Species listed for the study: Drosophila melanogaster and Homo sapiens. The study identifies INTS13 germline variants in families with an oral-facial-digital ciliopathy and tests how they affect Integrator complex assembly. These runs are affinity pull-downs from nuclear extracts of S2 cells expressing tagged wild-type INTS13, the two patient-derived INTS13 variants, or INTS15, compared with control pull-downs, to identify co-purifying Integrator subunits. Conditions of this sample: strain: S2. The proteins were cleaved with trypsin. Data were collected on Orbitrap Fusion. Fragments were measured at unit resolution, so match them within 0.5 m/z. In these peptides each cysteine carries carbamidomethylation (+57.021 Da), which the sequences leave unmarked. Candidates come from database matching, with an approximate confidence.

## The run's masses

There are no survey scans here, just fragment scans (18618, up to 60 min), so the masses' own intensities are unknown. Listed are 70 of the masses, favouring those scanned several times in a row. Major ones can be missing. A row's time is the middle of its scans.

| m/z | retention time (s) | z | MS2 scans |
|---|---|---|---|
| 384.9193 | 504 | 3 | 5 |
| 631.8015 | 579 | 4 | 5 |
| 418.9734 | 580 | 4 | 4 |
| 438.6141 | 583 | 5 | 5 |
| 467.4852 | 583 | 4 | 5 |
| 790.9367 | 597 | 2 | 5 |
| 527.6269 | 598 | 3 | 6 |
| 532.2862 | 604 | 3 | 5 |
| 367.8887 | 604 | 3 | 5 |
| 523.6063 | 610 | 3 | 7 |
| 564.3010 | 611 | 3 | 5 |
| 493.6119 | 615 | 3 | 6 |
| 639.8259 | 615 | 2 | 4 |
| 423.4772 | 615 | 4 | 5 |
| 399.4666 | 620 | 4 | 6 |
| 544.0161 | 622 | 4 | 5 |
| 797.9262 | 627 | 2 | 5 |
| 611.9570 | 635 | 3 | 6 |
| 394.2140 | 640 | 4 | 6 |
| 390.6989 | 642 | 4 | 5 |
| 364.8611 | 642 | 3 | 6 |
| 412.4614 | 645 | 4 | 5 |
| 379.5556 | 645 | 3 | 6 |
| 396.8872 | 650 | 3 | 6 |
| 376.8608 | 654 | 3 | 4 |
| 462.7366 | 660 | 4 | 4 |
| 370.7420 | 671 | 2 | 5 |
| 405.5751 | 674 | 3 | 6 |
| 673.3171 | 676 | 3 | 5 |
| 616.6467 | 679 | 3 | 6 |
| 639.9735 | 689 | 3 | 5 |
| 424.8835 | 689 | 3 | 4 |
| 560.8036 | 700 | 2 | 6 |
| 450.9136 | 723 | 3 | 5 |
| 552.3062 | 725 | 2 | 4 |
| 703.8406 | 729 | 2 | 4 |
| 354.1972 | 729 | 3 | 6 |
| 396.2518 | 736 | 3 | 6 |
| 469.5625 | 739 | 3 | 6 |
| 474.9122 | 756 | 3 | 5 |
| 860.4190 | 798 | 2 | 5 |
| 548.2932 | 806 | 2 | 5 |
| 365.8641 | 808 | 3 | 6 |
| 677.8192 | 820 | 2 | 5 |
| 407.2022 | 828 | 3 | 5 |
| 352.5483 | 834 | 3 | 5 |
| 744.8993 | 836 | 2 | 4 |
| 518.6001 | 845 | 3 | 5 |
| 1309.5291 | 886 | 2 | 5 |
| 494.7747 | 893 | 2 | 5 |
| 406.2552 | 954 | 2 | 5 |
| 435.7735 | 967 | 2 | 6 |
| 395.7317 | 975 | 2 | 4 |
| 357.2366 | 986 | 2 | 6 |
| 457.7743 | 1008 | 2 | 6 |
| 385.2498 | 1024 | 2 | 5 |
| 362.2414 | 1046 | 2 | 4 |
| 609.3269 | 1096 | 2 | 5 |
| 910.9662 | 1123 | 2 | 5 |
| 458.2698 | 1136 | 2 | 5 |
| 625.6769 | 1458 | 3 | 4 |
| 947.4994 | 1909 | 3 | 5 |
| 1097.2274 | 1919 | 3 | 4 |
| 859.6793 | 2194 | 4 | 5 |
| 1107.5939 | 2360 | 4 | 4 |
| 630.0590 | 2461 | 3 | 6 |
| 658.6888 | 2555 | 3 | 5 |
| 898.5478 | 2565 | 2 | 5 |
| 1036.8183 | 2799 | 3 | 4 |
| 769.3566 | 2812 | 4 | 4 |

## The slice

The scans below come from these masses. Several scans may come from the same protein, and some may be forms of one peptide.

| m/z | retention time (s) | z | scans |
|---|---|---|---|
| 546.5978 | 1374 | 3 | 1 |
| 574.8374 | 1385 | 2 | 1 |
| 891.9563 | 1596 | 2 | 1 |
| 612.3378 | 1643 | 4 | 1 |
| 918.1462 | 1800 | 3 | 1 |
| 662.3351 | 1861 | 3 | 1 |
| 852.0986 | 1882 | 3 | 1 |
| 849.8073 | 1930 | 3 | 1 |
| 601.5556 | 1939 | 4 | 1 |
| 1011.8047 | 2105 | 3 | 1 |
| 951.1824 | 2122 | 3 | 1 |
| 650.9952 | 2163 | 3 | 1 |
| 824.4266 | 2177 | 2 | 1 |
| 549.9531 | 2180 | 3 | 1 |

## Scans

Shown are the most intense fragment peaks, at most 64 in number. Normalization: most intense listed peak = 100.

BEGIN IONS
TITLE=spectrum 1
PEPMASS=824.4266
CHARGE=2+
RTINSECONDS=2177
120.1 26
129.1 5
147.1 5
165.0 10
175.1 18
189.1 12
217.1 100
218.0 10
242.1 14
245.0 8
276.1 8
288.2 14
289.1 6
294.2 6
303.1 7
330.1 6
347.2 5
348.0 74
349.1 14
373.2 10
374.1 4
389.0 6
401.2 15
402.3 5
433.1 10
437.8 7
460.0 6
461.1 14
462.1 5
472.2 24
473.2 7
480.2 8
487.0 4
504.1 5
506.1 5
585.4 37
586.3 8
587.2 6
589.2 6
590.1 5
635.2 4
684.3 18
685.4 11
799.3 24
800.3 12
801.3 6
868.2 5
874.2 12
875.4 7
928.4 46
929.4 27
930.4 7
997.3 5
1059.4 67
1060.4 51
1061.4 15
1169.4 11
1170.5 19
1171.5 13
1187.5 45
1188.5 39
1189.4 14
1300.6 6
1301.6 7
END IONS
Interpreted peaks:
175.1	y1
288.2	y2
401.2	y3
472.2	y4
585.4	y5
684.3	y6
799.3	y7
928.4	y8
1059.4	y9
1187.5	y10
1300.6	y11
217.1	b2
348.0	b3
461.1	b4
589.2	b5
1169.4	y10-H2O
1170.5	y10-NH3
330.1	b3-H2O
189.1	a2
433.1	a4
402.3	y3 M+1
462.1	b4 M+1
473.2	y4 M+1
586.3	y5 M+1
800.3	y7 M+1
929.4	y8 M+1
1060.4	y9 M+1
1171.5	y10-NH3 M+1
1188.5	y10 M+1
Putative peptide: SEMIQMEDVLALIR - 99%
From: E3 ubiquitin-protein ligase Bre1 (Bre1, Q9VRP9)

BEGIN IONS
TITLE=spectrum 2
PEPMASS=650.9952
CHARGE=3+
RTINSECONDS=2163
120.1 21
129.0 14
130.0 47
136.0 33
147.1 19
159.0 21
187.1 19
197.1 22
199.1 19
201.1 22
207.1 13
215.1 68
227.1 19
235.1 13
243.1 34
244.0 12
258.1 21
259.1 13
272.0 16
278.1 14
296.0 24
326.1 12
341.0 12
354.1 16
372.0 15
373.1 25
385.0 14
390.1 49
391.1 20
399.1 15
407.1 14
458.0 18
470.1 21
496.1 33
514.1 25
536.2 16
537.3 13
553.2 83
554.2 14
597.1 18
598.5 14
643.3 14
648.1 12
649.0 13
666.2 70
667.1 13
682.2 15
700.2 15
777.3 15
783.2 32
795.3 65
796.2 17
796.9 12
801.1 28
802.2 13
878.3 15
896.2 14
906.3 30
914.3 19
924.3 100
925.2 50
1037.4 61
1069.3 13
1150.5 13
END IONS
Interpreted peaks:
390.1	y3
553.2	y4
666.2	y5
795.3	y6
924.3	y7
1037.4	y8
1150.5	y9
243.1	b2
385.0	b4
514.1	b5
700.2	b6
801.1	b7
914.3	b8
643.3	b11 2+
372.0	y3-H2O
906.3	y7-H2O
296.0	b3-H2O
496.1	b5-H2O
682.2	b6-H2O
783.2	b7-H2O
215.1	a2
136.0	Imm-Y
159.0	Imm-W
554.2	y4 M+1
667.1	y5 M+1
796.2	y6 M+1
802.2	b7 M+1
925.2	y7 M+1
Putative peptide: ELAAEWTLIEELYNEK - 99%
From: 26S proteasome non-ATPase regulatory subunit 13 (Rpn9, Q7KMP8)

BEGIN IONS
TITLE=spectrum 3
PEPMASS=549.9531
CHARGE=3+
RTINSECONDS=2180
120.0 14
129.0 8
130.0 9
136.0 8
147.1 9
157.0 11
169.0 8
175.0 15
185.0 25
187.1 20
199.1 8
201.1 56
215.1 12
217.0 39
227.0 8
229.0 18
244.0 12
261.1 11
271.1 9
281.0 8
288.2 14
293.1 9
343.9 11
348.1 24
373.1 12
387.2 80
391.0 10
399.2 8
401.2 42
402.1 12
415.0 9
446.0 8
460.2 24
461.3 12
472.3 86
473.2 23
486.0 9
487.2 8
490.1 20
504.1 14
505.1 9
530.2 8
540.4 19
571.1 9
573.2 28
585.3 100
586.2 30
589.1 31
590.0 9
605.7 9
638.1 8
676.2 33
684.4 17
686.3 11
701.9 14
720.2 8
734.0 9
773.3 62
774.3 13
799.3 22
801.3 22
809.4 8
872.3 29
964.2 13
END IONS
The same neutral mass as scan 1, in a different charge state and at about the same time. Recurring here: scan 1's b2, b3, y1, y2, y3, y4, y5 and y6.
Interpreted peaks:
175.0	y1
288.2	y2
401.2	y3
201.1	y3 2+
472.3	y4
585.3	y5
293.1	y5 2+
684.4	y6
530.2	y9 2+
217.0	b2
348.1	b3
720.2	b6
964.2	b8
157.0	y1-H2O
271.1	y2-NH3
589.1	b5 or b10 2+
402.1	y3 M+1
473.2	y4 M+1
586.2	y5 M+1
Putative peptide: SEMIQMEDVLALIR - 99%
From: E3 ubiquitin-protein ligase Bre1 (Bre1, Q9VRP9)

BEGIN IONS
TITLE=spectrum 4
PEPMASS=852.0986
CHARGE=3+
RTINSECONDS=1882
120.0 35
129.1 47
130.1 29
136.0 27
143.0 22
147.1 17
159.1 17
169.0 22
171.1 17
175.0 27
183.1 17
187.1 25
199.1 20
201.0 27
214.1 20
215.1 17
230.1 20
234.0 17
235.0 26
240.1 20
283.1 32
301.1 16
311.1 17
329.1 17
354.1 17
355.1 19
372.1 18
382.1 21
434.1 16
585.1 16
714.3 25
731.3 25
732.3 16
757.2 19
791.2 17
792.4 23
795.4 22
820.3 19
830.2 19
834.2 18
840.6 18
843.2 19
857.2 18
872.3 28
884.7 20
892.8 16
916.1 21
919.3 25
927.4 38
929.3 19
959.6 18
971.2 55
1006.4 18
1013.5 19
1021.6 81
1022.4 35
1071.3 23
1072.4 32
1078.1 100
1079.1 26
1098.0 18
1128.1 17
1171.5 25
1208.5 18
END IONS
Interpreted peaks:
175.0	y1
1208.5	y10
791.2	y13 2+
927.4	y15 2+
971.2	y16 2+
1021.6	y17 2+
1078.1	y18 2+
1128.1	y19 2+
1171.5	y20 2+
143.0	b2
214.1	b3
301.1	b4
283.1	b4-H2O
120.0	Imm-F
136.0	Imm-Y
Putative peptide: AAASVLTSCICVLHSEYIFLGSR - 99%
From: Cleavage and polyadenylation specificity factor subunit 1 (Cpsf160, Q9V726)

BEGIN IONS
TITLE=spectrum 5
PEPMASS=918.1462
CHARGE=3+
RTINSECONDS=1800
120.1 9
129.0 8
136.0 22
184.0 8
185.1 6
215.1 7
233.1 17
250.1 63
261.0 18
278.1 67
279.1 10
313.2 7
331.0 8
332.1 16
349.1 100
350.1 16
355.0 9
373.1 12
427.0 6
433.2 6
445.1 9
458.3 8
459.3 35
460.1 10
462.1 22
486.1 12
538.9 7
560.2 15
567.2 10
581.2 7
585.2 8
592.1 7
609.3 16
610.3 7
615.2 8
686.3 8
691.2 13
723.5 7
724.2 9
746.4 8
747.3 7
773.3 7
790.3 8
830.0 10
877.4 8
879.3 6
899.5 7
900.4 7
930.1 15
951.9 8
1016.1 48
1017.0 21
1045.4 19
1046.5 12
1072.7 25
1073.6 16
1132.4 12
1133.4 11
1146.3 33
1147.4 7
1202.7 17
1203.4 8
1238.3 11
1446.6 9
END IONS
Interpreted peaks:
459.3	y4
560.2	y5
691.2	y6
790.3	y7
1045.4	y10
1132.4	y11
1446.6	y14
724.2	y14 2+
830.0	y16 2+
879.3	y17 2+
930.1	y18 2+
1016.1	y20 2+
1072.7	y21 2+
1146.3	y22 2+
1202.7	y23 2+
1238.3	y24 2+
278.1	b2
349.1	b3
462.1	b4
609.3	b5
129.0	y1-H2O
686.3	y13-H2O 2+
261.0	b2-NH3
331.0	b3-H2O
332.1	b3-NH3
445.1	b4-NH3
592.1	b5-NH3
250.1	a2
120.1	Imm-F
136.0	Imm-Y
350.1	b3 M+1
460.1	y4 M+1
610.3	b5 M+1
1046.5	y10 M+1
1133.4	y11 M+1
Putative peptide: NYALFIGDTVLVGEQSPASVMTPSKK - 99%
From: FACT complex subunit spt16 (dre4, Q8IRG6)

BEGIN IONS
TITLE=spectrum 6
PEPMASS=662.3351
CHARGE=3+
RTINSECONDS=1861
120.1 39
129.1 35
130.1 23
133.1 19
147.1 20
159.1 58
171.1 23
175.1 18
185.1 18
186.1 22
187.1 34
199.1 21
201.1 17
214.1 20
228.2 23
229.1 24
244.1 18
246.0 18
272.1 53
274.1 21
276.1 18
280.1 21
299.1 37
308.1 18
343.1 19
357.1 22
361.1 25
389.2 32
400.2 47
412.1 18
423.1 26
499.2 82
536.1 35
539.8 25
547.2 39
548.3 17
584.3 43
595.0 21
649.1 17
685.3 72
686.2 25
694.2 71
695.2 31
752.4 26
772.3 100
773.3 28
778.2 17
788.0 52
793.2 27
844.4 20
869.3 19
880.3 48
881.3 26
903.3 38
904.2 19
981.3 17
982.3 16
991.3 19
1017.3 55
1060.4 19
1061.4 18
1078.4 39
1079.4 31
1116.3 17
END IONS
Interpreted peaks:
175.1	y1
272.1	y2
400.2	y3
499.2	y4
685.3	y5
343.1	y5 2+
772.3	y6
903.3	y7
1017.3	y8
1116.3	y9
187.1	b2
869.3	b9
793.2	b15 2+
159.1	Imm-W
686.2	y5 M+1
773.3	y6 M+1
904.2	y7 M+1
Putative peptide: GEIDQVAGVVNMSWVQPR - 99%
From: 26S proteasome non-ATPase regulatory subunit 13 (Rpn9, Q7KMP8)

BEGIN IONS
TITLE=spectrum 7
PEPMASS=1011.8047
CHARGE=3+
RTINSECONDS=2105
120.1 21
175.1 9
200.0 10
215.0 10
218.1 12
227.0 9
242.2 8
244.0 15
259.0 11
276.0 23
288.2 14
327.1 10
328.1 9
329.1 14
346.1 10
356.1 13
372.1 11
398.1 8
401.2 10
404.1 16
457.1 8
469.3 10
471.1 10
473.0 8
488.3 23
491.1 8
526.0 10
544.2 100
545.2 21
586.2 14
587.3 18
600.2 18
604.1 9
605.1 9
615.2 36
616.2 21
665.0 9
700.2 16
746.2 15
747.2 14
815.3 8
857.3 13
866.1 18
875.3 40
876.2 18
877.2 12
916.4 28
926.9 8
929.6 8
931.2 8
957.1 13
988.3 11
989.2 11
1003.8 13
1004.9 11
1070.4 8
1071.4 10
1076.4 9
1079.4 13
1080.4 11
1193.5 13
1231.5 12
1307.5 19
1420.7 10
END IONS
Interpreted peaks:
218.1	y2
346.1	y3
544.2	y5
615.2	y6
746.2	y7
875.3	y8
988.3	y9
1231.5	y11
356.1	b3
471.1	b4
600.2	b5
957.1	b8
1070.4	b9
329.1	y3-NH3
857.3	y8-H2O
200.0	a2 or y2-H2O
120.1	Imm-F
545.2	y5 M+1
876.2	y8 M+1
Putative peptide: NLQDEDQNLEEIFDVDQLEMAPTQAK - 99%
From: Cleavage and polyadenylation specificity factor subunit 1 (Cpsf160, Q9V726)

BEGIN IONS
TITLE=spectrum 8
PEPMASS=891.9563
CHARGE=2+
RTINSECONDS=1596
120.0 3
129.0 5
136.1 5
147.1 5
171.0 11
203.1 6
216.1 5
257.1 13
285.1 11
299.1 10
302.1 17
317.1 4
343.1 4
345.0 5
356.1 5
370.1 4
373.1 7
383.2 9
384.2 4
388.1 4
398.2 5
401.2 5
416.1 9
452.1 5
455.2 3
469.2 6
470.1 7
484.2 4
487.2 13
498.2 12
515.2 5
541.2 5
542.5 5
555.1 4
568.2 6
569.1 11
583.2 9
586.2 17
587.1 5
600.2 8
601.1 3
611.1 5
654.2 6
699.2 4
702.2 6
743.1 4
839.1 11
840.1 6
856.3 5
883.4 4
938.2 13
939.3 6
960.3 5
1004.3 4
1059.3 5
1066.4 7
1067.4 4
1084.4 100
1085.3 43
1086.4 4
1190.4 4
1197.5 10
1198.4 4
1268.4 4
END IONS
Interpreted peaks:
147.1	y1
856.3	y7
1084.4	y9
1197.5	y10
171.0	b2
302.1	b3
401.2	b4
515.2	b5
586.2	b6
699.2	b7
129.0	y1-H2O
1066.4	y9-H2O
568.2	b6-H2O
569.1	b6-NH3
373.1	a4
487.2	a5
383.2	y3 or b4-H2O
498.2	y4 or b5-NH3
587.1	b6 M+1
1085.3	y9 M+1
1198.4	y10 M+1
Putative peptide: VAMVNAIPMNMLDHVK - 99%
From: FACT complex subunit spt16 (dre4, Q8IRG6)

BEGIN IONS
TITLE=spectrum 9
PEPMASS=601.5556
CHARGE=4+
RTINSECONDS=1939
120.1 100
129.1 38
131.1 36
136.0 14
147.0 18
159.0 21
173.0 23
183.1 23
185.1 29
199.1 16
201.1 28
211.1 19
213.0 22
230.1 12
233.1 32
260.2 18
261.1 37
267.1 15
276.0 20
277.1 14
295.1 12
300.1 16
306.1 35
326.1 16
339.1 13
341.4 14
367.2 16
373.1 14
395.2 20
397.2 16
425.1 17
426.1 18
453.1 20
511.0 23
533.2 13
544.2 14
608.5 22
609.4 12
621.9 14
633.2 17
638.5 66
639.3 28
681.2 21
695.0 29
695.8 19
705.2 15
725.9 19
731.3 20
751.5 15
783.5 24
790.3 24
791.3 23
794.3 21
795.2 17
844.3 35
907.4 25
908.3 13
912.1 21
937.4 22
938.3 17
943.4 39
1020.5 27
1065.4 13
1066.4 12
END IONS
Interpreted peaks:
147.0	y1
260.2	y2
397.2	y3
199.1	y3 2+
544.2	y4
681.2	y5
794.3	y6
907.4	y7
1020.5	y8
633.2	y10 2+
725.9	y12 2+
783.5	y13 2+
912.1	y15 2+
608.5	y15 3+
159.0	b2
306.1	b3
453.1	b4
129.1	y1-H2O
131.1	a2
120.1	Imm-F
908.3	y7 M+1
Putative peptide: SAFFQPCDGEMIILLHFHLK - 99%
From: FACT complex subunit spt16 (dre4, Q8IRG6)

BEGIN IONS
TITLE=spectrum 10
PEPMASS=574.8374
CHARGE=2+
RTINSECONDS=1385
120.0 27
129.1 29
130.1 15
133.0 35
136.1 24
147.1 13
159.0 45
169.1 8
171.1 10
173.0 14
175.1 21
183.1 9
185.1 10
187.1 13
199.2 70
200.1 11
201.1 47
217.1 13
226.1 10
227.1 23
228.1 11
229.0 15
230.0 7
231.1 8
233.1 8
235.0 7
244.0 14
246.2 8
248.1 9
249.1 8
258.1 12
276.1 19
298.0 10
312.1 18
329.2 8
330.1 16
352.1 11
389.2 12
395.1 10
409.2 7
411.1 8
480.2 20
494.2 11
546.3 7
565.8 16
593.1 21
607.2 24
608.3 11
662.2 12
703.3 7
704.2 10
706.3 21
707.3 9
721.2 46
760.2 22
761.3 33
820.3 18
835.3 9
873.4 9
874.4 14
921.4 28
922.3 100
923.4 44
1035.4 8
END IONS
Interpreted peaks:
175.1	y1
395.1	y3
494.2	y4
607.2	y5
706.3	y6
835.3	y7
922.3	y8
1035.4	y9
227.1	b2
409.2	y7-H2O 2+
199.2	a2
565.8	precursor-H2O 2+
136.1	Imm-Y
608.3	y5 M+1
707.3	y6 M+1
923.4	y8 M+1
Putative peptide: IISEVLVYGR - 99%
From: Uncharacterized protein, isoform F (Dmel\CG4004, Q9VYJ6)

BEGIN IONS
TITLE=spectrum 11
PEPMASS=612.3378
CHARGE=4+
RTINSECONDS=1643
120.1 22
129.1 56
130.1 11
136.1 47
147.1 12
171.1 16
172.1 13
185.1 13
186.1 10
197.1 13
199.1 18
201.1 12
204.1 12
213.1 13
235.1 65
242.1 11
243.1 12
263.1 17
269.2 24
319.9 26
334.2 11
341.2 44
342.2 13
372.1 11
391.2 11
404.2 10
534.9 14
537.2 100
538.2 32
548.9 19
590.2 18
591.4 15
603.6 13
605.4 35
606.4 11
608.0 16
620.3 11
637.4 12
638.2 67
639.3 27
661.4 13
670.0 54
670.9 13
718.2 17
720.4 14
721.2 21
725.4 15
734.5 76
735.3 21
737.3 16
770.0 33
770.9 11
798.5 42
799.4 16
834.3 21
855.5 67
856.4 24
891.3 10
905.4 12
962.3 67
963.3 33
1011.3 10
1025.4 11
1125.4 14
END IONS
Interpreted peaks:
147.1	y1
204.1	y2
341.2	y3
171.1	y3 2+
537.2	y5
269.2	y5 2+
638.2	y6
319.9	y6 2+
737.3	y7
242.1	b2
548.9	b9 2+
605.4	b10 2+
670.0	b11 2+
734.5	b12 2+
770.0	b13 2+
798.5	b14 2+
855.5	b15 2+
905.4	b16 2+
129.1	y1-H2O
620.3	y6-H2O
834.3	y8-NH3
725.4	y14 2+ or b12-H2O 2+
608.0	precursor-H2O 4+
538.2	y5 M+1
639.3	y6 M+1
Putative peptide: KIIEELRDVLEEAGNVTPVHGK - 99%
From: 26S proteasome non-ATPase regulatory subunit 13 (Rpn9, Q7KMP8)

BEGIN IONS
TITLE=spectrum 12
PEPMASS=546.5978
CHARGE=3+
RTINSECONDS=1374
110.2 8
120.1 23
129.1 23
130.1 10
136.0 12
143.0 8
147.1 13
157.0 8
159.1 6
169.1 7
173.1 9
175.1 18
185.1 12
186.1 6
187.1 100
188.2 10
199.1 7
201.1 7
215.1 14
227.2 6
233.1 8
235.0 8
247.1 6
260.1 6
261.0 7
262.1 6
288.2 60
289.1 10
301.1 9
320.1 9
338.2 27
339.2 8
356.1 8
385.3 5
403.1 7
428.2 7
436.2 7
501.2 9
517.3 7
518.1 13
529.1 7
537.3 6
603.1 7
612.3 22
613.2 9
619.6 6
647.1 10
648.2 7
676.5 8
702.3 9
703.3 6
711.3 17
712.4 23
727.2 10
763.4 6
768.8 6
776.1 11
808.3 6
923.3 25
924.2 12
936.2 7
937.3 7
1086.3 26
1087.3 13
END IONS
Interpreted peaks:
175.1	y1
288.2	y2
403.1	y3
518.1	y4
647.1	y5
776.1	y6
923.3	y7
1086.3	y8
612.3	y9 2+
712.4	y11 2+
768.8	y12 2+
215.1	b2
157.0	y1-H2O
501.2	y4-NH3
187.1	a2
120.1	Imm-F
136.0	Imm-Y
924.2	y7 M+1
1087.3	y8 M+1
Putative peptide: TLSLHYFEEDDIR - 99%
From: Cleavage and polyadenylation specificity factor subunit 1 (Cpsf160, Q9V726)

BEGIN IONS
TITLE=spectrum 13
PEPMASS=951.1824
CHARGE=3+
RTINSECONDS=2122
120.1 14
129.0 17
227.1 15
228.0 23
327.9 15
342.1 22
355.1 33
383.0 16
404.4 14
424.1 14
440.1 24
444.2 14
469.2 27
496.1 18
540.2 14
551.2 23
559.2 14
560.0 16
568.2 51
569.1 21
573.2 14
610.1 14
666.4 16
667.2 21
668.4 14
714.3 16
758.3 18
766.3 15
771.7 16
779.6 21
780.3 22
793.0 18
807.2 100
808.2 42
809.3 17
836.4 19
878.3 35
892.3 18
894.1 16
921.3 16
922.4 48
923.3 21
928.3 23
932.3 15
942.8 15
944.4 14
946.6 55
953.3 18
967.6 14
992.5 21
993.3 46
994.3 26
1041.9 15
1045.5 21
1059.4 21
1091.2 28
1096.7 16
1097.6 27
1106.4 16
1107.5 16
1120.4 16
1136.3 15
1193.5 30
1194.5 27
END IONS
Interpreted peaks:
807.2	y6
922.4	y7
993.3	y8
1106.4	y9
1193.5	y10
227.1	b2
355.1	b3
469.2	b4
568.2	b5
992.5	b9
1136.3	b11
780.3	b15 2+
551.2	b5-NH3
569.1	b5 M+1
808.2	y6 M+1
923.3	y7 M+1
994.3	y8 M+1
1194.5	y10 M+1
Putative peptide: LIQNVPIDVGSPVVQVSIADPYVCLR - 90%
From: Cleavage and polyadenylation specificity factor subunit 1 (Cpsf160, Q9V726)

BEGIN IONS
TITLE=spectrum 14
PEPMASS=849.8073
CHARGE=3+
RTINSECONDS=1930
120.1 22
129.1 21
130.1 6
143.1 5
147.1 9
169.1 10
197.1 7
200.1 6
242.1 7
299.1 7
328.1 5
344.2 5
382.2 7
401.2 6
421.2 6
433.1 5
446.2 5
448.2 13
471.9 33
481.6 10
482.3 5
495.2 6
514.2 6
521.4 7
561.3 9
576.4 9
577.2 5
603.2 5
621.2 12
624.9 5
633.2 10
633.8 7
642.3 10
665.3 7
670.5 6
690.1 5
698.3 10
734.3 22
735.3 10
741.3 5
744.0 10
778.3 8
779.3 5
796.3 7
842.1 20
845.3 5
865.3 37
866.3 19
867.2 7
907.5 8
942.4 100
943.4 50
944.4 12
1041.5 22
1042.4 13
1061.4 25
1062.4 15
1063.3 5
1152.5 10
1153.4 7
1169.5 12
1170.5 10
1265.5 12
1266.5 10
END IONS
Interpreted peaks:
147.1	y1
448.2	y4
561.3	y5
698.3	y6
845.3	y7
942.4	y8
471.9	y8 2+
1041.5	y9
521.4	y9 2+
1169.5	y10
642.3	y11 2+
744.0	y13 2+
842.1	y15 2+
907.5	y16 2+
421.2	b3
621.2	b5
734.3	b6
865.3	b7
433.1	b7 2+
481.6	b8 2+
1061.4	b9
1265.5	b11
242.1	y2-H2O
344.2	y3-NH3
1152.5	y10-NH3
603.2	b5-H2O
120.1	Imm-F
735.3	b6 M+1
866.3	b7 M+1
943.4	y8 M+1
1042.4	y9 M+1
1062.4	b9 M+1
1153.4	y10-NH3 M+1
1170.5	y10 M+1
1266.5	b11 M+1
Putative peptide: KYETVIMPVFGIQVPFHISTIK - 99%
From: FACT complex subunit spt16 (dre4, Q8IRG6)

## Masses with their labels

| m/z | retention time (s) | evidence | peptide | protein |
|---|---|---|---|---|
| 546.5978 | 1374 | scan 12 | TLSLHYFEEDDIR | Cpsf160 |
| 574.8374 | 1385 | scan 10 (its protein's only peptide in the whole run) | IISEVLVYGR | Uncharacterized protein, isoform F (Q9VYJ6) (rests on one peptide) |
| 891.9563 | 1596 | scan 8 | VAMVNAIPMNMLDHVK | dre4 |
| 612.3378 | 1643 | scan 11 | KIIEELRDVLEEAGNVTPVHGK | Rpn9 |
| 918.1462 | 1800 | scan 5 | NYALFIGDTVLVGEQSPASVMTPSKK | dre4 |
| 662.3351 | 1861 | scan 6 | GEIDQVAGVVNMSWVQPR | Rpn9 |
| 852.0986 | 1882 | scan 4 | AAASVLTSCICVLHSEYIFLGSR | Cpsf160 |
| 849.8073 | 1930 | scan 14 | KYETVIMPVFGIQVPFHISTIK | dre4 |
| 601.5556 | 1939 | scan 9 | SAFFQPCDGEMIILLHFHLK | dre4 |
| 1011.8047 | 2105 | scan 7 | NLQDEDQNLEEIFDVDQLEMAPTQAK | Cpsf160 |
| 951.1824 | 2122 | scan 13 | LIQNVPIDVGSPVVQVSIADPYVCLR | Cpsf160 |
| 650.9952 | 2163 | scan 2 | ELAAEWTLIEELYNEK | Rpn9 |
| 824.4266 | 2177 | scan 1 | SEMIQMEDVLALIR | Bre1 |
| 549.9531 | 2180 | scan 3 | SEMIQMEDVLALIR | Bre1 |

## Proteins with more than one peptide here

- Scans 2, 6 and 11: 3 peptides of 26S proteasome non-ATPase regulatory subunit 13 (Rpn9, Q7KMP8). These scans cover residues 22-37, 139-160 and 327-344 of its 382 residues.
- Scans 4, 7, 12 and 13: 4 peptides of Cleavage and polyadenylation specificity factor subunit 1 (Cpsf160, Q9V726). These scans cover residues 119-131, 376-398, 431-456 and 642-667 of its 1455 residues.
- Scans 5, 8, 9 and 14: 4 peptides of FACT complex subunit spt16 (dre4, Q8IRG6). These scans cover residues 399-424, 540-561, 712-731 and 874-889 of its 1083 residues.